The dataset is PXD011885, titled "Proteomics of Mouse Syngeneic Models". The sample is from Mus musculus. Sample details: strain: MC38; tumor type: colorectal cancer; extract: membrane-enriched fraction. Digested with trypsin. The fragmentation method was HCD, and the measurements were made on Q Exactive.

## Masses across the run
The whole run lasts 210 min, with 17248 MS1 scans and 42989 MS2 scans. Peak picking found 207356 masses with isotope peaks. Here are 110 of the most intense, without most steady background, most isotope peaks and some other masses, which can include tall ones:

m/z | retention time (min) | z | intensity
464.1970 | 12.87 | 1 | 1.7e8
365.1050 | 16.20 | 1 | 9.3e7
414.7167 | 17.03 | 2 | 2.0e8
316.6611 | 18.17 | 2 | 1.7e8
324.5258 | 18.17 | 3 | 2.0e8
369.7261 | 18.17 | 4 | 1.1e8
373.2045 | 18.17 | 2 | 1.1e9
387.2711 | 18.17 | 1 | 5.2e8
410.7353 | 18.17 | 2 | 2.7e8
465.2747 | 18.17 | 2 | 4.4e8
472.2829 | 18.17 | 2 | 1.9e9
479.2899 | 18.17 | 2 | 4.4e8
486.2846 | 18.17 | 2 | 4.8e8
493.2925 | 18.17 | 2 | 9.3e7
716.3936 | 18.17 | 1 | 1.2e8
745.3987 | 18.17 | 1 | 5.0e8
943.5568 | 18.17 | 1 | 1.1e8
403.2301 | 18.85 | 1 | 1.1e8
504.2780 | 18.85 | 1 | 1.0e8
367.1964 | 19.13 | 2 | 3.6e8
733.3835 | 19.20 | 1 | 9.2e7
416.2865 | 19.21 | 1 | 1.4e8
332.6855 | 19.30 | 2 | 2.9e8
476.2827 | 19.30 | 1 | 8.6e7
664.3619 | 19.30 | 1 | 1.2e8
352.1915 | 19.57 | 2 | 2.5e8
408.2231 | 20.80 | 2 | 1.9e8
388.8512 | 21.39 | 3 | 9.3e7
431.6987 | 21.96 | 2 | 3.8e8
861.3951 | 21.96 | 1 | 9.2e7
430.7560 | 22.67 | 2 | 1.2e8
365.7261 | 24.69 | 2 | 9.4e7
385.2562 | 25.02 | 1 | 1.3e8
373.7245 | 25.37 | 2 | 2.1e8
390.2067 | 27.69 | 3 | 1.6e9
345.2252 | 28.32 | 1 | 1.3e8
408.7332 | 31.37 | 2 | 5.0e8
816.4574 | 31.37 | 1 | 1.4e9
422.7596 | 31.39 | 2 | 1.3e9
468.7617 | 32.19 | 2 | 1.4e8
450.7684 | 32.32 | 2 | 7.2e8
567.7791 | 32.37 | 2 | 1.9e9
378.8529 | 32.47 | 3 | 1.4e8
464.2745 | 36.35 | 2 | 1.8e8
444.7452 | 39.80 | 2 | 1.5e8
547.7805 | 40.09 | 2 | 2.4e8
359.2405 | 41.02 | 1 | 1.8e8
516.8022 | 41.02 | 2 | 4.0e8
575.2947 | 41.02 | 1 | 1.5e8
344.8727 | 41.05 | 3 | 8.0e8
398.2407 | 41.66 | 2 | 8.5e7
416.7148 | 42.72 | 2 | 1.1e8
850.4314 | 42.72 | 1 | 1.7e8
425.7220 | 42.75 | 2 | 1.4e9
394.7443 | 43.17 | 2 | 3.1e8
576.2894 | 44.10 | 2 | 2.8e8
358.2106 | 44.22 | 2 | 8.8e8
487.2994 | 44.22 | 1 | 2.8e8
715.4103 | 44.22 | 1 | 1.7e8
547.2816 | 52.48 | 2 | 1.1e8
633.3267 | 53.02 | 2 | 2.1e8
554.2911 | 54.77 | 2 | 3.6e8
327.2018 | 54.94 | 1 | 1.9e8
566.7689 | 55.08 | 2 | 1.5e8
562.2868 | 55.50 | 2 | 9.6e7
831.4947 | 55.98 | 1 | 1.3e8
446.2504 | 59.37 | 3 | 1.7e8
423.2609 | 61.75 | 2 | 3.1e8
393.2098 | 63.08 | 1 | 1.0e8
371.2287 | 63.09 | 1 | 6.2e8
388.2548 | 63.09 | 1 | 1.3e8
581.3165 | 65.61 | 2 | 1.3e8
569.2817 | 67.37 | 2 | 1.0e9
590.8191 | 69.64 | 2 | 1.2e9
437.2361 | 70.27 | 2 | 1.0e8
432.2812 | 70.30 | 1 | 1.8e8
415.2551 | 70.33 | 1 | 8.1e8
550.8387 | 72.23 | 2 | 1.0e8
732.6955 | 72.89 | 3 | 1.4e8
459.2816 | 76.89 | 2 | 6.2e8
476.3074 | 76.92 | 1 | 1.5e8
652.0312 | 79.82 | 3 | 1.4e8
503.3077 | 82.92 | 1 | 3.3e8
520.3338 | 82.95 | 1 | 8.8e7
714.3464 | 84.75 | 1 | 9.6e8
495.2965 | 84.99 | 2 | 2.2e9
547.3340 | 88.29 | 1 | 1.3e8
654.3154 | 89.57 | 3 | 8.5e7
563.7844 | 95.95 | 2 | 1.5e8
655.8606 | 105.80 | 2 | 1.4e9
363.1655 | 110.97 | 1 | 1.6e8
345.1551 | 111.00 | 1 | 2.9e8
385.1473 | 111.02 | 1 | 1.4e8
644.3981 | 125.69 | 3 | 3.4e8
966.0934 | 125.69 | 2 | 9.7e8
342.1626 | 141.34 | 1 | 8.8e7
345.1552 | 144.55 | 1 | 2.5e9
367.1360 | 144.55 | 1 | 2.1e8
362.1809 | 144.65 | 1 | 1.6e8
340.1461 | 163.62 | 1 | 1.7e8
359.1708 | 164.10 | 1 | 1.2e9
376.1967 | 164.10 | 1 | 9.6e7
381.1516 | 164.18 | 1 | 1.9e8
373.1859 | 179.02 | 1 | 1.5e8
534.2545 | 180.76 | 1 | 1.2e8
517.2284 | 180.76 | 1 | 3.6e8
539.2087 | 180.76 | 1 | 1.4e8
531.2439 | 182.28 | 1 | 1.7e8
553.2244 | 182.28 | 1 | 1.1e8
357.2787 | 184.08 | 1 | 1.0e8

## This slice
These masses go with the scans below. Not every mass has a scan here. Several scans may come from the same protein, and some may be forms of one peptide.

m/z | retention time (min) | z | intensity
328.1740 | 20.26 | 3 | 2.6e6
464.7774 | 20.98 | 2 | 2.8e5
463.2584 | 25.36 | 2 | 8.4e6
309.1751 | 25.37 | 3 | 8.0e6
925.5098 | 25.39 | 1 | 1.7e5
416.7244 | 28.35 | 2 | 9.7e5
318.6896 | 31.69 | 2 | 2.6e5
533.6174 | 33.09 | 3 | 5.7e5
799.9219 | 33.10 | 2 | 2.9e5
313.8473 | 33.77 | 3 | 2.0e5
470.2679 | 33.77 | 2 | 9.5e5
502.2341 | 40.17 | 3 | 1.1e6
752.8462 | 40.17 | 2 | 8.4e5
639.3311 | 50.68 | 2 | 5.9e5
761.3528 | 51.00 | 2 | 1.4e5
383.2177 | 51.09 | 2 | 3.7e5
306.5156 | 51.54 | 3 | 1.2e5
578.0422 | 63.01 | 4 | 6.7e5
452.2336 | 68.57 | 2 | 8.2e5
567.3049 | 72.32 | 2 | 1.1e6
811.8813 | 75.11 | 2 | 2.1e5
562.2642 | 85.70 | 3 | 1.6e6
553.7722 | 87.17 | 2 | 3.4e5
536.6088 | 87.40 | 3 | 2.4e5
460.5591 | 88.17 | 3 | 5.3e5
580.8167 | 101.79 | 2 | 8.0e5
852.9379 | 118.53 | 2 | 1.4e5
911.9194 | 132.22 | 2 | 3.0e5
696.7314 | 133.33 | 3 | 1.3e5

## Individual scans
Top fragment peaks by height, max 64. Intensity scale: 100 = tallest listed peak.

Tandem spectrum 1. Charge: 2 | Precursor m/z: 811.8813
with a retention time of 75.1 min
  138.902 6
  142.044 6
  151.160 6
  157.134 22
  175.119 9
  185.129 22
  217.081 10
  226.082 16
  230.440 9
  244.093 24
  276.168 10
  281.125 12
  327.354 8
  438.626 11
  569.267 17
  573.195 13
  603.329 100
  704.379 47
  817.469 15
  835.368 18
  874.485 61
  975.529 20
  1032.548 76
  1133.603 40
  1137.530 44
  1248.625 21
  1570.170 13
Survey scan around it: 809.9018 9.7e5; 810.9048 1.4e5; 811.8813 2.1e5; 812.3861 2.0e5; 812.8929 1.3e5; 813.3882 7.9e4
Top candidate: ENMDTGTGLTPVMTR
Confidence in the match: firm, 99%
Alternatives: none found
Source protein: Proline-rich protein 11 (Prr11, Q8BHE0)
Ion assignments: 603.329 (y5), 1032.548 (y10), 874.485 (y8), 704.379 (y6), 1133.603 (y11), 244.093 (b2), 1248.625 (y12), 975.529 (y9), 226.082 (b2-18), 817.469 (y7), 573.195 (b5-18), 276.168 (y2), 217.081 (int(DT)), 175.119 (y1)

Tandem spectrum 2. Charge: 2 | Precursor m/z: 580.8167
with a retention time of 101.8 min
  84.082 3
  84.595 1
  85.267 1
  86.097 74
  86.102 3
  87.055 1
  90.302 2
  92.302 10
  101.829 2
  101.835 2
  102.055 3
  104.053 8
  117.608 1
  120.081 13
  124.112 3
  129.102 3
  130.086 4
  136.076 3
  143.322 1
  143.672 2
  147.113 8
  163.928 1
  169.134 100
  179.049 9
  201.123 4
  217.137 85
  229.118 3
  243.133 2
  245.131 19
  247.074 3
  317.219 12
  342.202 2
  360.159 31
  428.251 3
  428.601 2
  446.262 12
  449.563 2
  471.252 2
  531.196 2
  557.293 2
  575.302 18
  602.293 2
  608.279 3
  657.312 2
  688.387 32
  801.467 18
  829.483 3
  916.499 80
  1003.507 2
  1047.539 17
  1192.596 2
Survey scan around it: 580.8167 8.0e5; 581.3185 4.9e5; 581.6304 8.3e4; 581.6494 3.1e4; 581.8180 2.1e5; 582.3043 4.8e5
Top candidate: LMDLLEEGLK
Confidence in the match: firm, 99%
Alternatives: none found
Source protein: Arginine--tRNA ligase, cytoplasmic (Rars1, Q9D0I9)
Ion assignments: 217.137 (a2), 916.499 (y8), 86.097 (immonium L/I), 688.387 (y6), 360.159 (b3), 245.131 (b2), 801.467 (y7), 575.302 (y5), 1047.539 (y9), 446.262 (y4), 317.219 (y3), 147.113 (y1), 104.053 (immonium M), 130.086 (y1-17), 201.123 (int(DL-28)), 229.118 (int(DL)), 129.102 (y1-18), 102.055 (immonium E), 428.251 (y4-18), 247.074 (int(MD)), 84.082 (immonium K-17), 342.202 (int(DLL)), 557.293 (y5-18), 243.133 (int(LE))

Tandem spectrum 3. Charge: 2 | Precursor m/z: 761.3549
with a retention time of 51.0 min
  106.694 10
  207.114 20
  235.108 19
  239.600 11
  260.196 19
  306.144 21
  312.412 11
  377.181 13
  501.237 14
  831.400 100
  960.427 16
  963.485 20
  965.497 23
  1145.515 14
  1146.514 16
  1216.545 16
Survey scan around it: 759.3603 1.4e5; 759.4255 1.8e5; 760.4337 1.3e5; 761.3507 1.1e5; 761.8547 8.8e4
Top candidate: SFAAGQEPDASAASGR
Confidence in the match: good, 90%
Alternatives: none found
Source protein: Sentrin-specific protease 7 (Senp7, Q8BUH8)
Ion assignments: 831.400 (y9), 306.144 (b3), 207.114 (a2), 235.108 (b2), 1216.545 (y13), 1146.514 (y12 M+1), 960.427 (y10), 1145.515 (y12), 377.181 (b4)

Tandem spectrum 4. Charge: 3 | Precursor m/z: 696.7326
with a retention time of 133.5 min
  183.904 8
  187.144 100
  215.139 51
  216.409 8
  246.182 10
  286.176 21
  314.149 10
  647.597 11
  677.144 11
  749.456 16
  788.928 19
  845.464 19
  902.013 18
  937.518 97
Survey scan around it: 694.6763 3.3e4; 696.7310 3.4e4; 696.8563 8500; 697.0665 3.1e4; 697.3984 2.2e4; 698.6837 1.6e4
Top candidate: TLALLDREEQAVYNLLVK
Confidence in the match: good, 90%
Alternatives: none found
Source protein: FAT atypical cadherin 1 (Fat1, A0A1L1SQU7)
Ion assignments: 187.144 (a2), 937.518 (y16^2), 215.139 (b2), 286.176 (b3), 788.928 (y13^2), 845.464 (y14^2), 902.013 (y15^2), 749.456 (y6), 246.182 (y2)

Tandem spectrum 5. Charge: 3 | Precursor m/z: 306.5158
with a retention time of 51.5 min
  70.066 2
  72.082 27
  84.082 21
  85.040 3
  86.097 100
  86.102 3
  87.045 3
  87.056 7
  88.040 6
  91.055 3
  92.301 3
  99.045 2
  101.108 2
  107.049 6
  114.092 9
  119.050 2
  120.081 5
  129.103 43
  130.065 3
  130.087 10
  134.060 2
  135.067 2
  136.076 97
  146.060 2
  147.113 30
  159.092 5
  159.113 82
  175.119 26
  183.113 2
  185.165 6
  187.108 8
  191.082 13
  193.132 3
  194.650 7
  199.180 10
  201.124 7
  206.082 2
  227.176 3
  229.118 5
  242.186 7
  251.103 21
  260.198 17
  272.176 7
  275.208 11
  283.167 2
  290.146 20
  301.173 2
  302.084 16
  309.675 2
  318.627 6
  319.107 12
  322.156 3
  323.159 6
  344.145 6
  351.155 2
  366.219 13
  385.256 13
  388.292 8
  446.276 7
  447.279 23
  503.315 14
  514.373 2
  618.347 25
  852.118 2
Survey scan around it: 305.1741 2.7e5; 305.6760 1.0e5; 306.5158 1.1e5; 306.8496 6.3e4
Top candidate: SVLDDIKK
Confidence in the match: firm, 99%
Alternatives: none found
Source protein: Transcriptional regulator ATRX (Atrx, Q61687)
Ion assignments: 86.097 (immonium L/I), 159.113 (a2), 129.103 (y1-18), 147.113 (y1), 72.082 (immonium V), 618.347 (y5), 84.082 (immonium K-17), 503.315 (y4), 366.219 (y6^2), 275.208 (y2), 130.087 (y1-17), 187.108 (b2), 388.292 (y3), 194.650 (y3^2), 242.186 (int(IK)), 201.124 (int(LD-28)), 344.145 (int(LDD)), 88.040 (immonium D), 229.118 (int(LD)), 309.675 (y5^2), 101.108 (immonium K)

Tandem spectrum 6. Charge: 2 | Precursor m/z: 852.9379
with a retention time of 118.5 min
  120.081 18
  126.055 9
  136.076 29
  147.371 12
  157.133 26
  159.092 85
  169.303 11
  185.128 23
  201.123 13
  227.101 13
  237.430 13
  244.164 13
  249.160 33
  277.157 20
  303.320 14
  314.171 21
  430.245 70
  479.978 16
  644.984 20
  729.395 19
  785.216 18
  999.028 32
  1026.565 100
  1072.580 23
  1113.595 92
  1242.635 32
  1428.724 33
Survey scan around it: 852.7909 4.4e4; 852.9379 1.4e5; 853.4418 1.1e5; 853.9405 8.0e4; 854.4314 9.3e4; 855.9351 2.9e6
Top candidate: YLWESPSLAVEPWK
Confidence in the match: good, 90%
Alternatives: none found
Source protein: Elongator complex protein 1 (Elp1, Q7TT37)
Ion assignments: 1026.565 (y9), 1113.595 (y10), 159.092 (immonium W), 430.245 (y3), 249.160 (a2), 1428.724 (y12), 1242.635 (y11), 136.076 (immonium Y), 157.133 (int(LA-28)), 185.128 (int(LA)), 277.157 (b2), 729.395 (y6), 201.123 (int(SL))

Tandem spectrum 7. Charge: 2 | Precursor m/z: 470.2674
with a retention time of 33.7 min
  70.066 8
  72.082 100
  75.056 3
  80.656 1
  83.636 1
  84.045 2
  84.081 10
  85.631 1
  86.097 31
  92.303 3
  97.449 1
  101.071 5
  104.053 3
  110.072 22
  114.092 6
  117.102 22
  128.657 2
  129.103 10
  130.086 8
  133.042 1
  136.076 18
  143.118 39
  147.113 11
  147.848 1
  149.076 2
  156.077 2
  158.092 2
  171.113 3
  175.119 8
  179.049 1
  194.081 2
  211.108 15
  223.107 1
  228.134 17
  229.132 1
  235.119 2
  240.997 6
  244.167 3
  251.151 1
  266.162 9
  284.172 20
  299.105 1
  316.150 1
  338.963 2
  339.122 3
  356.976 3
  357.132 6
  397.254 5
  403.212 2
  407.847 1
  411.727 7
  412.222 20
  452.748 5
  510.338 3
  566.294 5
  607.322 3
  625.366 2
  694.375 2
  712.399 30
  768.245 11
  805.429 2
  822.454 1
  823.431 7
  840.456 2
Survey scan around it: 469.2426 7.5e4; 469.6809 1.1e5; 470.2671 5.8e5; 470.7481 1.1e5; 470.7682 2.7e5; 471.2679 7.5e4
Top candidate: VQSDLLHK
Confidence in the match: firm, 99%
Alternatives: none found
Source protein: Sodium-coupled neutral amino acid symporter 1 (Slc38a1, Q8K2P7)
Ion assignments: 72.082 (immonium V), 86.097 (immonium L/I), 712.399 (y6), 110.072 (immonium H), 284.172 (y2), 412.222 (y7-17^2), 228.134 (b2), 211.108 (b2-17), 147.113 (y1), 129.103 (y1-18), 84.081 (immonium K-17), 266.162 (y2-18), 130.086 (y1-17), 823.431 (y7-17), 411.727 (y7-18^2), 101.071 (immonium Q), 397.254 (y3), 510.338 (y4), 840.456 (y7), 84.045 (immonium Q-17), 625.366 (y5), 822.454 (y7-18), 316.150 (int(SDL)), 251.151 (int(LH))

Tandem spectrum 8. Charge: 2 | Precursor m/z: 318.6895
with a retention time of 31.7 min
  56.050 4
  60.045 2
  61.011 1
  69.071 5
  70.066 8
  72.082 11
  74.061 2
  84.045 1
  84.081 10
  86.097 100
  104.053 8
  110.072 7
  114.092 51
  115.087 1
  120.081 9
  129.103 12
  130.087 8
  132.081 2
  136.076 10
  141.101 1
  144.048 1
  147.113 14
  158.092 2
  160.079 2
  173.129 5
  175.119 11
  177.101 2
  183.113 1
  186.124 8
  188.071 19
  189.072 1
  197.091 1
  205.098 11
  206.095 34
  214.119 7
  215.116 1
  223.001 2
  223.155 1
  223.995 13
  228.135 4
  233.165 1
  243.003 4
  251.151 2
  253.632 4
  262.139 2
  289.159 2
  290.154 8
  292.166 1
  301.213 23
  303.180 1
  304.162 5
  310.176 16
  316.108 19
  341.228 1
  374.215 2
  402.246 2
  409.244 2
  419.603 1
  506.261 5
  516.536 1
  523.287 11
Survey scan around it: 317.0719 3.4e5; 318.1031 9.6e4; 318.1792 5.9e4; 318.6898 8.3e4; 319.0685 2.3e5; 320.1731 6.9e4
Top candidate: no confident match

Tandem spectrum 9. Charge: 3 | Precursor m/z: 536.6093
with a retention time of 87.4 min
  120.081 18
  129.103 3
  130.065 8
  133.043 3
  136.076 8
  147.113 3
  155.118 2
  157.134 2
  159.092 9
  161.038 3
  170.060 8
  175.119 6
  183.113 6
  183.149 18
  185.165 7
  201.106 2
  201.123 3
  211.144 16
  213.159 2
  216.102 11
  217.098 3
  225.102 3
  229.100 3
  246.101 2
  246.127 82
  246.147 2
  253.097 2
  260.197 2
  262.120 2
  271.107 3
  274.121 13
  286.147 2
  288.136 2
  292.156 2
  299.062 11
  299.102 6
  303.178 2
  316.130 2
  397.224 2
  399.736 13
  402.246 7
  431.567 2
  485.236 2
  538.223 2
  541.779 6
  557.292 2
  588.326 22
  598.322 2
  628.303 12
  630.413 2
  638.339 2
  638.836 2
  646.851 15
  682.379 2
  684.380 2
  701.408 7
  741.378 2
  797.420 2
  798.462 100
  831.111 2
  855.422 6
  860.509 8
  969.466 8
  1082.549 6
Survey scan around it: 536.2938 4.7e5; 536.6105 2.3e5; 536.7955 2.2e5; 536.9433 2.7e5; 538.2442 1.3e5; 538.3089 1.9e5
Top candidate: WEPLLNNLGHVC[+57.0215]R
Confidence in the match: firm, 99%
Alternatives: none found
Source protein: Cell division cycle protein 16 homolog (Cdc16, Q8R349)
Ion assignments: 646.851 (y11^2), 628.303 (y5), 159.092 (immonium W), 969.466 (y8), 175.119 (y1), 541.779 (y9^2), 1082.549 (y9), 855.422 (y7), 133.043 (immonium C(cam)), 431.567 (y11^3), 638.836 (y11-17^2 M+1), 316.130 (b2), 598.322 (y10^2), 288.136 (a2), 741.378 (y6), 485.236 (y8^2), 638.339 (y11-17^2), 286.147 (y4^2)

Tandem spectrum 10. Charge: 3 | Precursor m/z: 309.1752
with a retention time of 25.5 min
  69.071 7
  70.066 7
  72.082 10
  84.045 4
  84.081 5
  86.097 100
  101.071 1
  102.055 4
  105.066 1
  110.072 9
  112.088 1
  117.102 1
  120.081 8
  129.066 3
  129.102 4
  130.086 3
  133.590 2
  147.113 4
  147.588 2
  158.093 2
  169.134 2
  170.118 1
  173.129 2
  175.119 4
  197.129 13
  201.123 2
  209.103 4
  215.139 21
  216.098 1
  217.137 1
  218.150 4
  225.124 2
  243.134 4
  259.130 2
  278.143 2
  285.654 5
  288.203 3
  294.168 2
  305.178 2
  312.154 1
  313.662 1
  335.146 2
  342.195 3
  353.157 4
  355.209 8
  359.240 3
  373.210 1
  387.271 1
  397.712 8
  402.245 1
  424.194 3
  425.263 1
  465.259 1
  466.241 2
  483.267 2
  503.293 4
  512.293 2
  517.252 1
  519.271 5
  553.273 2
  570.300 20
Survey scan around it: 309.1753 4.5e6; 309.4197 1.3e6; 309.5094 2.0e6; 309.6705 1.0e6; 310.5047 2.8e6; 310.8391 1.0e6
Top candidate: IEISQHAK
Confidence in the match: firm, 99%
Alternatives: none found
Source protein: Large ribosomal subunit protein eL43 (Rpl37a, P61514)
Ion assignments: 86.097 (immonium L/I), 215.139 (a2), 570.300 (y5), 110.072 (immonium H), 397.712 (y7-18^2), 355.209 (y3), 285.654 (y5^2), 84.081 (immonium K-17), 218.150 (y2), 147.113 (y1), 243.134 (b2), 102.055 (immonium E), 353.157 (int(SQH)), 209.103 (int(HA)), 129.102 (y1-18), 84.045 (immonium E-18), 424.194 (int(SQHA)), 342.195 (y6^2), 130.086 (y1-17), 466.241 (y4-17), 335.146 (int(SQH-18)), 225.124 (b2-18), 483.267 (y4), 201.123 (y2-17), 553.273 (y5-17), 101.071 (immonium Q), 216.098 (int(SQ)), 465.259 (y4-18)

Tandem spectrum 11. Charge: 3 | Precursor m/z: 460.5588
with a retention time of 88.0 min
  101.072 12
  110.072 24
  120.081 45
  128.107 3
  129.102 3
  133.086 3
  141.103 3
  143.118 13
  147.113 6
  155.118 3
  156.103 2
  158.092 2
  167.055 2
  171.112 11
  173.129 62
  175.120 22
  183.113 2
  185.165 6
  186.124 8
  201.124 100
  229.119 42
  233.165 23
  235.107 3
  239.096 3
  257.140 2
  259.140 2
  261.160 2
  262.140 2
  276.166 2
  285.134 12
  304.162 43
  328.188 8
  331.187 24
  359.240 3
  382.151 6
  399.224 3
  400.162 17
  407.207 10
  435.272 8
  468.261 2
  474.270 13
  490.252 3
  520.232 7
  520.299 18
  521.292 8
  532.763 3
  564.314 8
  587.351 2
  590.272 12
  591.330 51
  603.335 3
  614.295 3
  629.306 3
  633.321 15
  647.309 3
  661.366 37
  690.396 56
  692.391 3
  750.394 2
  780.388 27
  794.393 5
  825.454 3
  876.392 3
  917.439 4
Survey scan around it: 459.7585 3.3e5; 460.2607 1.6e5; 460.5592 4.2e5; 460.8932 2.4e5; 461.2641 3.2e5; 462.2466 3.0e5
Top candidate: TVDFHFLTDER
Confidence in the match: firm, 99%
Alternatives: none found
Source protein: Targeting protein for Xklp2 (Tpx2, A2APB8)
Ion assignments: 201.124 (b2), 173.129 (a2), 120.081 (immonium F), 304.162 (y2), 780.388 (y6), 110.072 (immonium H), 233.165 (int(FL-28)), 175.120 (y1), 400.162 (int(DFH)), 633.321 (y5), 590.272 (y9^2), 285.134 (int(FH)), 520.232 (y4), 917.439 (y7), 532.763 (y8^2), 183.113 (b2-18), 158.092 (y1-17), 257.140 (int(FH-28)), 261.160 (int(FL))

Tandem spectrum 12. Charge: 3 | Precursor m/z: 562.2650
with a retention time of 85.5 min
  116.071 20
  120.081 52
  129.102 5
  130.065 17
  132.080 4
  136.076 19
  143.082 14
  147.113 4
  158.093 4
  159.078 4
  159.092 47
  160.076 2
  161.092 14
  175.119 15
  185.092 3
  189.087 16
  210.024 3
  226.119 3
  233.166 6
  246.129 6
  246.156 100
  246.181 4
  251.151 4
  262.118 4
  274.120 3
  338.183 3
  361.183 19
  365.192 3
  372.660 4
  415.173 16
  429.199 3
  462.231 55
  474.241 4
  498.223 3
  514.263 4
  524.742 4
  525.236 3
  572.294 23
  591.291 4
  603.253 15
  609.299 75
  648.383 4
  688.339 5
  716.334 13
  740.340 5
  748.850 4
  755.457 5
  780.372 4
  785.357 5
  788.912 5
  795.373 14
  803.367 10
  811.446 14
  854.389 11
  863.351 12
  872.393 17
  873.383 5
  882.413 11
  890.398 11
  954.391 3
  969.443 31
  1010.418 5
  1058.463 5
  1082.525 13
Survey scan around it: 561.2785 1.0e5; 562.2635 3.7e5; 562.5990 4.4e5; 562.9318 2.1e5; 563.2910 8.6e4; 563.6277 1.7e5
Top candidate: STYNHLSSWFTDAR
Confidence in the match: fair, 75%
Alternatives: other - speculative, 25%
Ion assignments: 246.156 (y2), 609.299 (y5), 462.231 (y4), 120.081 (immonium F), 159.092 (immonium W), 969.443 (y8), 361.183 (y3), 136.076 (immonium Y), 872.393 (b8-18), 415.173 (int(YNH)), 189.087 (b2), 603.253 (b5), 175.119 (y1), 795.373 (y6), 161.092 (a2), 1082.525 (y9), 716.334 (b6), 882.413 (y7), 890.398 (b8), 803.367 (b7), 1058.463 (b9-18), 740.340 (y12-17^2), 785.357 (b7-18), 688.339 (a6), 591.291 (y5-18), 748.850 (y12^2), 158.093 (y1-17), 251.151 (int(HL)), 274.120 (int(SW)), 365.192 (int(NHL)), 338.183 (int(HLS))

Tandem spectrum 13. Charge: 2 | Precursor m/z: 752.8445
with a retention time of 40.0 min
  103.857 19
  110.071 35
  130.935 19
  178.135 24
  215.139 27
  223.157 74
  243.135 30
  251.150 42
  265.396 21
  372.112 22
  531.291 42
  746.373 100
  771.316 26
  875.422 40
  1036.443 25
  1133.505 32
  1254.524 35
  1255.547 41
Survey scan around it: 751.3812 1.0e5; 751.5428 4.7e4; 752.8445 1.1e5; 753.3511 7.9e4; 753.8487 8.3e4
Top candidate: LEEEEEGSAPATSR
Confidence in the match: good, 90%
Alternatives: none found
Source protein: Targeting protein for Xklp2 (Tpx2, A2APB8)
Ion assignments: 746.373 (y8), 531.291 (y5), 875.422 (y9), 1133.505 (y11), 243.135 (b2), 215.139 (a2)

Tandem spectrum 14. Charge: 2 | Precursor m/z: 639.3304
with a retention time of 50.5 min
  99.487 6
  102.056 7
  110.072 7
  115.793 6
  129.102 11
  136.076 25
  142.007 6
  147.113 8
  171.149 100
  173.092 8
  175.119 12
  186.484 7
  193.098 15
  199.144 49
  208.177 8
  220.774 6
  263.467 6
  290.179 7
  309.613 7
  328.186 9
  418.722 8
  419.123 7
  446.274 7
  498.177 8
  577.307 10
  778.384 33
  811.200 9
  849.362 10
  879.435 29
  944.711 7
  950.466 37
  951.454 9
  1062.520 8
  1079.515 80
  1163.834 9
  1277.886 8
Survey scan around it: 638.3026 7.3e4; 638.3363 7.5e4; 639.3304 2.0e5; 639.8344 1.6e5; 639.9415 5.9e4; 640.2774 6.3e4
Top candidate: VVEATNSMTAVR
Confidence in the match: firm, 99%
Alternatives: none found
Source protein: Transcriptional regulator ATRX (Atrx, Q61687)
Ion assignments: 171.149 (a2), 1079.515 (y10), 199.144 (b2), 950.466 (y9), 778.384 (y7), 879.435 (y8), 175.119 (y1), 577.307 (y5), 328.186 (b3), 173.092 (int(AT)), 102.056 (immonium E), 446.274 (y4)

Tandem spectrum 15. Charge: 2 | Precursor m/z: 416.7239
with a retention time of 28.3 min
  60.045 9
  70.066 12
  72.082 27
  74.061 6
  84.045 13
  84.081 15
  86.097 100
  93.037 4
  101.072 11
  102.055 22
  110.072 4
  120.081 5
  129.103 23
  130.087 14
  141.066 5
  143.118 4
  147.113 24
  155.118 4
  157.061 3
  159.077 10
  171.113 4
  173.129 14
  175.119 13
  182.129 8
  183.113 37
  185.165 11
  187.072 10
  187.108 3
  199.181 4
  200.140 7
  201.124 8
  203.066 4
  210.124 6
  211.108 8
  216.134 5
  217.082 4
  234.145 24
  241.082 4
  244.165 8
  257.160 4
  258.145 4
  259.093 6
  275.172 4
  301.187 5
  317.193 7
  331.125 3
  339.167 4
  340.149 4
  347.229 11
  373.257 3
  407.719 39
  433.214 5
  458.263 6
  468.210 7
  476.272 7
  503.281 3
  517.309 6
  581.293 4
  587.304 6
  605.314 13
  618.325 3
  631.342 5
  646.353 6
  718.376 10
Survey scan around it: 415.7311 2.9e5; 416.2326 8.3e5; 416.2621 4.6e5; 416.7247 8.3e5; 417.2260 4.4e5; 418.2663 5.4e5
Top candidate: QVEELSK
Confidence in the match: firm, 99%
Alternatives: none found
Source protein: Nuclear mitotic apparatus protein 1 (Numa1, E9Q7G0) (or a close relative)
Ion assignments: 86.097 (immonium L/I), 407.719 (parent-18^2), 183.113 (int(LS-18)), 72.082 (immonium V), 147.113 (y1), 234.145 (y2), 129.103 (y1-18), 102.055 (immonium E), 84.081 (immonium K-17), 130.087 (y1-17), 173.129 (int(LS-28)), 605.314 (y5), 84.045 (immonium E-18), 347.229 (y3), 101.072 (a1), 60.045 (immonium S), 201.124 (int(LS)), 211.108 (b2-17), 200.140 (a2), 468.210 (b4-18), 476.272 (y4), 458.263 (y4-18), 587.304 (y5-18), 210.124 (b2-18), 259.093 (int(EE)), 216.134 (y2-18), 340.149 (b3-17), 241.082 (int(EE-18)), 581.293 (b5-18), 339.167 (b3-18)

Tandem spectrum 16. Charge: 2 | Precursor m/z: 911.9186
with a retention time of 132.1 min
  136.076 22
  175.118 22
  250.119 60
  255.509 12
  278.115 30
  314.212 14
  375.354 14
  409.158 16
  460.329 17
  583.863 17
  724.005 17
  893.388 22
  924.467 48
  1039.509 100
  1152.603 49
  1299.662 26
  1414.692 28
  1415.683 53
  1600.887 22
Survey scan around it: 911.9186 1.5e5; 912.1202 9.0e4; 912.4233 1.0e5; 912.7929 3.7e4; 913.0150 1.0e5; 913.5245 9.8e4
Top candidate: NYMDFLDSETATFIR
Confidence in the match: firm, 99%
Alternatives: none found
Source protein: Elongator complex protein 1 (Elp1, Q7TT37)
Ion assignments: 1039.509 (y9), 250.119 (a2), 1152.603 (y10), 924.467 (y8), 278.115 (b2), 1414.692 (y12), 1299.662 (y11), 136.076 (immonium Y), 175.118 (y1), 409.158 (b3)

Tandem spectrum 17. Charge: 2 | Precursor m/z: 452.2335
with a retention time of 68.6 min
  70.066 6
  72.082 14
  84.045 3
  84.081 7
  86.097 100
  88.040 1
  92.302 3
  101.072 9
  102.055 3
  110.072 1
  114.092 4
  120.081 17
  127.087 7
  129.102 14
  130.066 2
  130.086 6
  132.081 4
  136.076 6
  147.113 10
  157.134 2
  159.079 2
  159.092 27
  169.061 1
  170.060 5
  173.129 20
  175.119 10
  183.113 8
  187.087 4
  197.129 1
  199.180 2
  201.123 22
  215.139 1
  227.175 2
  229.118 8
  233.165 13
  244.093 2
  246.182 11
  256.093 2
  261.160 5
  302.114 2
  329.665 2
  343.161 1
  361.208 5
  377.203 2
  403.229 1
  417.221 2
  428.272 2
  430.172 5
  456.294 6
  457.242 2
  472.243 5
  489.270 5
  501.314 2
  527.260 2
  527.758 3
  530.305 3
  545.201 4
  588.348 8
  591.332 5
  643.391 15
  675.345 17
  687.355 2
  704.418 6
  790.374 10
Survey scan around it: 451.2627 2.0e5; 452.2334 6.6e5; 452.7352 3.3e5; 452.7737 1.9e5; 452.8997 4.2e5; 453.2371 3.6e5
Top candidate: LDWQDVK
Confidence in the match: firm, 99%
Alternatives: none found
Source protein: Small ribosomal subunit protein uS5m (Mrps5, Q99N87)
Ion assignments: 86.097 (immonium L/I), 159.092 (immonium W), 201.123 (a2), 675.345 (y5), 72.082 (immonium V), 129.102 (y1-18), 246.182 (y2), 147.113 (y1), 790.374 (y6), 101.072 (immonium Q), 229.118 (b2), 84.081 (immonium K-17), 130.086 (y1-17), 361.208 (y3), 430.172 (int(DWQ)), 472.243 (y4-17), 489.270 (y4), 545.201 (int(DWQD)), 84.045 (immonium Q-17), 302.114 (int(DW)), 329.665 (y5-17^2), 244.093 (int(QD)), 343.161 (int(QDV)), 88.040 (immonium D)

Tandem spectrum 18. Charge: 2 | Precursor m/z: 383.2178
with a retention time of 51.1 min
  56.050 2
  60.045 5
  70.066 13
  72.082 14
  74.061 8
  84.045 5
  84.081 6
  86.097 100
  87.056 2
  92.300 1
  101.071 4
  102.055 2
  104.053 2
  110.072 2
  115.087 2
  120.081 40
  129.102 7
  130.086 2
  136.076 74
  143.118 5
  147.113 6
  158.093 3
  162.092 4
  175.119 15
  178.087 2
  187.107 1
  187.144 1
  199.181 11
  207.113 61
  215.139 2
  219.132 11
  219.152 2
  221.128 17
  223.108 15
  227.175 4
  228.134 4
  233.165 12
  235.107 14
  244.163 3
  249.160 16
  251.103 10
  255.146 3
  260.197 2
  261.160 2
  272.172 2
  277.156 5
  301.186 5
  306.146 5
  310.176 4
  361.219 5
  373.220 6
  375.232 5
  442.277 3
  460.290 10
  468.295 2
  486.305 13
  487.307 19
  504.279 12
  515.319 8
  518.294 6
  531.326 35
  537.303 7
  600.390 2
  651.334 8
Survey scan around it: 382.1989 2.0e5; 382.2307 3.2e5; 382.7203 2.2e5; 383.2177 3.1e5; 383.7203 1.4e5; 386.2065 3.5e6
Top candidate: SFAVSVR
Confidence in the match: good, 90%
Alternatives: none found
Source protein: Dolichyl pyrophosphate Man9GlcNAc2 alpha-1,3-glucosyltransferase (Alg6, Q3TAE8)
Ion assignments: 207.113 (a2), 120.081 (immonium F), 531.326 (y5), 175.119 (y1), 72.082 (immonium V), 235.107 (b2), 460.290 (y4), 361.219 (y3), 60.045 (a1), 306.146 (b3), 158.093 (y1-17), 442.277 (y4-18)

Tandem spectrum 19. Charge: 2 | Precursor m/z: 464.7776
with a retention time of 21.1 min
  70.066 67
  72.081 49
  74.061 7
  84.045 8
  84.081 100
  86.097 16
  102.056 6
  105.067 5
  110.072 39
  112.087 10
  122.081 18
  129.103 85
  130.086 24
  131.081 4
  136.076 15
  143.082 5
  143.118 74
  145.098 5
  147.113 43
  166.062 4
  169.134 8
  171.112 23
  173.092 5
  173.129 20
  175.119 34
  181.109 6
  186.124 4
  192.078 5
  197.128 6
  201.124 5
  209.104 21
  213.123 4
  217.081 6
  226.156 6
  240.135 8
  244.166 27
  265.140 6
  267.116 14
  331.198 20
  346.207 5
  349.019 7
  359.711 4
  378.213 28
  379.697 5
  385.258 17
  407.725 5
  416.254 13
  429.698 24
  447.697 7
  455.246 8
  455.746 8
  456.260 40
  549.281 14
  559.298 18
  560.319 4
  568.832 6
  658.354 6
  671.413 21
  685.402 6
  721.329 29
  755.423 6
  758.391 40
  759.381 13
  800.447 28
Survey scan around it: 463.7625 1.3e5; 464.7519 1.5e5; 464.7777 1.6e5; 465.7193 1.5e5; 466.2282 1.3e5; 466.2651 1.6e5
Top candidate: KEAAVVSPK
Confidence in the match: firm, 99%
Alternatives: none found
Source protein: Proline-rich protein 11 (Prr11, Q8BHE0)
Ion assignments: 84.081 (immonium K-17), 129.103 (y1-18), 70.066 (immonium P), 72.081 (immonium V), 147.113 (y1), 456.260 (parent-17^2), 800.447 (y8), 244.166 (y2), 130.086 (y1-17), 671.413 (y7), 331.198 (y3), 84.045 (immonium E-18), 240.135 (b2-18), 102.056 (immonium E), 226.156 (y2-18)

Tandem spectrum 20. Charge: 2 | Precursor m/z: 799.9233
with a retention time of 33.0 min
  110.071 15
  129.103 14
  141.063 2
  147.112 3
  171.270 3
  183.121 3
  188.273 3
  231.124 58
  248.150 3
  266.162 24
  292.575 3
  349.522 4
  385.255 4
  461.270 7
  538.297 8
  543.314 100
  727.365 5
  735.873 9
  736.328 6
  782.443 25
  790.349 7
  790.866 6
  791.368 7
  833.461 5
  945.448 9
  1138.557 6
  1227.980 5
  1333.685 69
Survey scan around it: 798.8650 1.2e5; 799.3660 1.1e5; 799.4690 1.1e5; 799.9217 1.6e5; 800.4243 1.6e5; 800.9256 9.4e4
Top candidate: KHPSSTQC[+57.0215]LVSVQK
Confidence in the match: good, 90%
Alternatives: none found
Source protein: Nuclear mitotic apparatus protein 1 (Numa1, E9Q7G0)
Ion assignments: 543.314 (y5-17), 1333.685 (y12), 266.162 (b2), 110.071 (immonium H), 129.103 (y1-18), 735.873 (y13^2), 461.270 (y4), 1138.557 (b10), 833.461 (y7), 727.365 (y13-17^2), 248.150 (b2-18), 147.112 (y1)

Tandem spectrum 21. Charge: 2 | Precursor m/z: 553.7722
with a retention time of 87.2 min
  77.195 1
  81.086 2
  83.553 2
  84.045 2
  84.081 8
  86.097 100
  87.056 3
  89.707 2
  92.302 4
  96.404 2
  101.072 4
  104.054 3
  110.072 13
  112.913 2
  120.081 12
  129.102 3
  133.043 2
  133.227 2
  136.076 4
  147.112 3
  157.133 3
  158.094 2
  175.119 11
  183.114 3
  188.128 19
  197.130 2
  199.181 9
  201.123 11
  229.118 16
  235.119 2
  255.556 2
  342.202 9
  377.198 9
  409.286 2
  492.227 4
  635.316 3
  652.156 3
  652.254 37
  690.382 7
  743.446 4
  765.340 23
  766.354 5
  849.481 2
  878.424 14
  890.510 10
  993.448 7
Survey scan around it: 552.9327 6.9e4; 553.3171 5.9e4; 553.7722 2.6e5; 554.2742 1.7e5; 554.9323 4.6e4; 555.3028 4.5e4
Top candidate: LDLIC[+57.0215]DAMR
Confidence in the match: firm, 99%
Alternatives: none found
Source protein: Elongator complex protein 1 (Elp1, Q7TT37)
Ion assignments: 86.097 (immonium L/I), 652.254 (y5), 765.340 (y6), 229.118 (b2), 878.424 (y7), 175.119 (y1), 201.123 (a2), 377.198 (y3), 342.202 (b3), 993.448 (y8), 492.227 (y4), 104.054 (immonium M), 133.043 (immonium C(cam)), 158.094 (y1-17)

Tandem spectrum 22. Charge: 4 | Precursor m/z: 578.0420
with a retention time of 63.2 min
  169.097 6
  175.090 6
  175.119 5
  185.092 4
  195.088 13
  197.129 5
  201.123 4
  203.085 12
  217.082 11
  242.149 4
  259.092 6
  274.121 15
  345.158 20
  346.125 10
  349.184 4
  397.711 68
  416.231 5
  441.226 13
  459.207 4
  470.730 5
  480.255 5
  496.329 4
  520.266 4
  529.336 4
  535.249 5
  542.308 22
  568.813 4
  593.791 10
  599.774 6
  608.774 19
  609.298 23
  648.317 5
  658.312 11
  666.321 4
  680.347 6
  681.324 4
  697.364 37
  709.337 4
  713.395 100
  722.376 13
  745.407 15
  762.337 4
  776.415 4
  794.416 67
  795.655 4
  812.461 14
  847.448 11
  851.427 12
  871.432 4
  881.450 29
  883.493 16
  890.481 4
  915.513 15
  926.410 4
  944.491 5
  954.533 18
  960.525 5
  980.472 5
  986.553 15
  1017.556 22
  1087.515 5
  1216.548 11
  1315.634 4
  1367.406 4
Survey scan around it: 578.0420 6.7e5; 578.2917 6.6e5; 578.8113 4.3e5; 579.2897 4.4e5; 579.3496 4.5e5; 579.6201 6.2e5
Top candidate: VPYTHASTLSEELSPPSHQTK
Confidence in the match: good, 90%
Alternatives: none found
Source protein: Nuclear mitotic apparatus protein 1 (Numa1, E9Q7G0)
Ion assignments: 397.711 (y7^2), 794.416 (y7), 697.364 (y6), 881.450 (y8), 441.226 (y8^2), 658.312 (b12^2), 346.125 (int(SEE)), 593.791 (b11^2), 197.129 (b2), 520.266 (b10-18^2), 349.184 (y6^2), 459.207 (int(LSEE))
Likely interfering peptide: AMAAVPQDVVR (2+), giving 175.119 (y1), 203.085 (b2), 274.121 (b3), 345.158 (b4), 713.395 (y6), 812.461 (y7), 954.533 (y9)

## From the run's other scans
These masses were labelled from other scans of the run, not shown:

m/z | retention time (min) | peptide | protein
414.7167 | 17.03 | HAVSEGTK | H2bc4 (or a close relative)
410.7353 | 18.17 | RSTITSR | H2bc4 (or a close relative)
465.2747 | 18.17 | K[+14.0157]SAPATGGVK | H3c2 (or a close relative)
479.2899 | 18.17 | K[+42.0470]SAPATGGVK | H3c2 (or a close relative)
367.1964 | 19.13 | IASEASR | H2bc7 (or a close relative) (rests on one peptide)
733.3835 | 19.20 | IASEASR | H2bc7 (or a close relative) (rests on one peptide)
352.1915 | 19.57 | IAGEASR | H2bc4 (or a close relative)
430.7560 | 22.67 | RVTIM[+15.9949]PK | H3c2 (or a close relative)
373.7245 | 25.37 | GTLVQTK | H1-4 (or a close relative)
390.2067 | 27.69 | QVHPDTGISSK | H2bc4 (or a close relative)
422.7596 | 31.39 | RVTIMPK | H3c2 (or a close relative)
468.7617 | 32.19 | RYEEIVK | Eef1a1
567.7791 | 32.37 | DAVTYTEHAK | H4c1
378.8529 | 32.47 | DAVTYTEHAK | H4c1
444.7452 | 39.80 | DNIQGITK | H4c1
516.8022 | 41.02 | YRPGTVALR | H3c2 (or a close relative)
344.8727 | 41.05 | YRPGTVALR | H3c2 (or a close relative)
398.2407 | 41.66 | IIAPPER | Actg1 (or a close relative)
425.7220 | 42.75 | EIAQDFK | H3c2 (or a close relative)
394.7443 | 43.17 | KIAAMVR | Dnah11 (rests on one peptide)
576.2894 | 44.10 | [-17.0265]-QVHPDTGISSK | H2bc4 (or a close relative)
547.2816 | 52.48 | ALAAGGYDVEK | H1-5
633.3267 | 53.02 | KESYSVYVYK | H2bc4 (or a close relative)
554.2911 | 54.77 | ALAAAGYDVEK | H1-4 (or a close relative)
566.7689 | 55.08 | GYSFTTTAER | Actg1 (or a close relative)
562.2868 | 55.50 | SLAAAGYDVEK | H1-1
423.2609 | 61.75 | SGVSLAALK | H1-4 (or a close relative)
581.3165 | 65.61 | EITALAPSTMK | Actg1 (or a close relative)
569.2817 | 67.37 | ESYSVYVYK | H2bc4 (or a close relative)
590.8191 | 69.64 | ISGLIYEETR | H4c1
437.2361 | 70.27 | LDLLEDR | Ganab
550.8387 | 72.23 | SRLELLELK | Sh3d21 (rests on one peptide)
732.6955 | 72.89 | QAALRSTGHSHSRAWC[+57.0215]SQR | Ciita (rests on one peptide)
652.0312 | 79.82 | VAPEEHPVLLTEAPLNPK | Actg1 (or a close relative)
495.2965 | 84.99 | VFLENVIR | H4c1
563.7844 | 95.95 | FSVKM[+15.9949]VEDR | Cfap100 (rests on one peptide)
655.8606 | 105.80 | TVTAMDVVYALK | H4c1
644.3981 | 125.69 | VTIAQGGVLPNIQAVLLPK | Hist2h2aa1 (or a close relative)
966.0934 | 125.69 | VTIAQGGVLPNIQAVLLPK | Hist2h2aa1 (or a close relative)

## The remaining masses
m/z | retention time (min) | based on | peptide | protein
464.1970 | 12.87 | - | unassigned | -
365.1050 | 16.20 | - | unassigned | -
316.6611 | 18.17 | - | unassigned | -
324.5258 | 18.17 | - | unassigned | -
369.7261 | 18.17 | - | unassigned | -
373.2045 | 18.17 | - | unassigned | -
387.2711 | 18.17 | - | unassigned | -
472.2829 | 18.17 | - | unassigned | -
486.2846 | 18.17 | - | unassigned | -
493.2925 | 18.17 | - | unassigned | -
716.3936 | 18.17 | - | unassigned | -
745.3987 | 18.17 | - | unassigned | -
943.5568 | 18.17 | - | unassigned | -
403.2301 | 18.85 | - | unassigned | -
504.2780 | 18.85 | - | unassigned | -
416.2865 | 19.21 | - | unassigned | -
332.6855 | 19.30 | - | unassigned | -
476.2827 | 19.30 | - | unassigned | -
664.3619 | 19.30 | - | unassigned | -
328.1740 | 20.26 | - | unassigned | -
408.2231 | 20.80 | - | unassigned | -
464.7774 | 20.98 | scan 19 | KEAAVVSPK | Prr11
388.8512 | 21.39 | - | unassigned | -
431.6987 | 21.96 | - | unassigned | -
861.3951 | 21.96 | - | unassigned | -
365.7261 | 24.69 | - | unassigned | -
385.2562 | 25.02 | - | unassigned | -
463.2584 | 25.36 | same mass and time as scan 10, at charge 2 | IEISQHAK | Rpl37a
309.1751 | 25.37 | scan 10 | IEISQHAK | Rpl37a
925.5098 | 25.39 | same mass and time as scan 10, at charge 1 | IEISQHAK | Rpl37a
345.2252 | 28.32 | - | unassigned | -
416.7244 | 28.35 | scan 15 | QVEELSK | Numa1 (or a close relative)
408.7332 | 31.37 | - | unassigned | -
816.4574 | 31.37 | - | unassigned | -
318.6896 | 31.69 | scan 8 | unassigned | -
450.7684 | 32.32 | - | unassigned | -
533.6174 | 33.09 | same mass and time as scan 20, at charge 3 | KHPSSTQC[+57.0215]LVSVQK | Numa1
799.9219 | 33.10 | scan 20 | KHPSSTQC[+57.0215]LVSVQK | Numa1
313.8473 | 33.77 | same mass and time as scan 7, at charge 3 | VQSDLLHK | Slc38a1
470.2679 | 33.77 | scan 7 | VQSDLLHK | Slc38a1
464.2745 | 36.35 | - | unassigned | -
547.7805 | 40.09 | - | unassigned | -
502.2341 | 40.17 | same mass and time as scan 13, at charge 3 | LEEEEEGSAPATSR | Tpx2
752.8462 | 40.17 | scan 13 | LEEEEEGSAPATSR | Tpx2
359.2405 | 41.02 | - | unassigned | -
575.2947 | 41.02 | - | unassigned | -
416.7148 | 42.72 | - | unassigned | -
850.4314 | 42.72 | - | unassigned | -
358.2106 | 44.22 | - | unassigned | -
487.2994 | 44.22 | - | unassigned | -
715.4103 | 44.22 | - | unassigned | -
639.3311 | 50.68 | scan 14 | VVEATNSMTAVR | Atrx
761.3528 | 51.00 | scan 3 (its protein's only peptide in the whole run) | SFAAGQEPDASAASGR | Senp7 (rests on one peptide)
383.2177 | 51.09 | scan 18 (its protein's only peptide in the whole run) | SFAVSVR | Alg6 (rests on one peptide)
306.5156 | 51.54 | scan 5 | SVLDDIKK | Atrx
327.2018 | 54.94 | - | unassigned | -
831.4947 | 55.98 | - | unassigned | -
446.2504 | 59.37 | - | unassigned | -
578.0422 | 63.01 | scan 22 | VPYTHASTLSEELSPPSHQTK | Numa1
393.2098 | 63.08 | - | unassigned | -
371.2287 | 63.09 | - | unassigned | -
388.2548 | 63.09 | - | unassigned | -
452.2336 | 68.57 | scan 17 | LDWQDVK | Mrps5
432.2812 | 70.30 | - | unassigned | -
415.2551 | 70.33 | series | probably a PEG-type polymer or detergent, in a series with steps of C2H4O | -
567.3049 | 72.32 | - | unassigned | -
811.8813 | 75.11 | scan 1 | ENMDTGTGLTPVMTR | Prr11
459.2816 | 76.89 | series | probably a PEG-type polymer or detergent, in a series with steps of C2H4O | -
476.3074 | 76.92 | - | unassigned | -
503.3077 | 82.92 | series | probably a PEG-type polymer or detergent, in a series with steps of C2H4O | -
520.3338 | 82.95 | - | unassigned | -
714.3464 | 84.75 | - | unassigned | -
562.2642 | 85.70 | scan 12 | STYNHLSSWFTDAR (uncertain) | -
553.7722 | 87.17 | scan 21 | LDLIC[+57.0215]DAMR | Elp1
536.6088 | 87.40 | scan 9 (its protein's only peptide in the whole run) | WEPLLNNLGHVC[+57.0215]R | Cdc16 (rests on one peptide)
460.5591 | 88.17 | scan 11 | TVDFHFLTDER | Tpx2
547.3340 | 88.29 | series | probably a PEG-type polymer or detergent, in a series with steps of C2H4O | -
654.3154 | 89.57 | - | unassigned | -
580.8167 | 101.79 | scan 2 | LMDLLEEGLK | Rars1
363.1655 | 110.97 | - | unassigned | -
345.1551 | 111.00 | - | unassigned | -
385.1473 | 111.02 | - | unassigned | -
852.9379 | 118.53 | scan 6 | YLWESPSLAVEPWK | Elp1
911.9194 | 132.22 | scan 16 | NYMDFLDSETATFIR | Elp1
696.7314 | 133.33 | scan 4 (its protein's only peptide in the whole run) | TLALLDREEQAVYNLLVK | Fat1 (rests on one peptide)
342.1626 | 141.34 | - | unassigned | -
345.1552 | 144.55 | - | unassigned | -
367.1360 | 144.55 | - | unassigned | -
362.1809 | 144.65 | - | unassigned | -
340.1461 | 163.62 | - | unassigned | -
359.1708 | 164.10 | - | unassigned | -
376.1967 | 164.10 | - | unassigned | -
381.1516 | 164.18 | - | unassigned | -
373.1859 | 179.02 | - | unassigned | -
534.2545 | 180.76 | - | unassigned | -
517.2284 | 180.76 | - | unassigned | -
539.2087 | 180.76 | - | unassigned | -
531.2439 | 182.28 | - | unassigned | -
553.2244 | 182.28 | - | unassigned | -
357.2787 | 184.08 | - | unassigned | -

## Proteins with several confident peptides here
- Scans 1 and 19: 2 peptides of Proline-rich protein 11 (Prr11, Q8BHE0). These scans cover residues 22-30 and 325-339 of its 368 residues.
- Scans 5 and 14: 2 peptides of Transcriptional regulator ATRX (Atrx, Q61687). These scans cover residues 398-405 and 2318-2329 of its 2476 residues.
- Scans 6, 16 and 21: 3 peptides of Elongator complex protein 1 (Elp1, Q7TT37). These scans cover residues 582-595, 817-825 and 1120-1134 of its 1333 residues.
- Scans 11 and 13: 2 peptides of Targeting protein for Xklp2 (Tpx2, A2APB8). These scans cover residues 169-182 and 259-269 of its 745 residues.
- Scans 15, 20 and 22: 3 peptides of Nuclear mitotic apparatus protein 1 (Numa1, E9Q7G0). These scans cover residues 73-86, 154-174 and 1532-1538 of its 2094 residues. 1 of the peptides could also come from a close relative.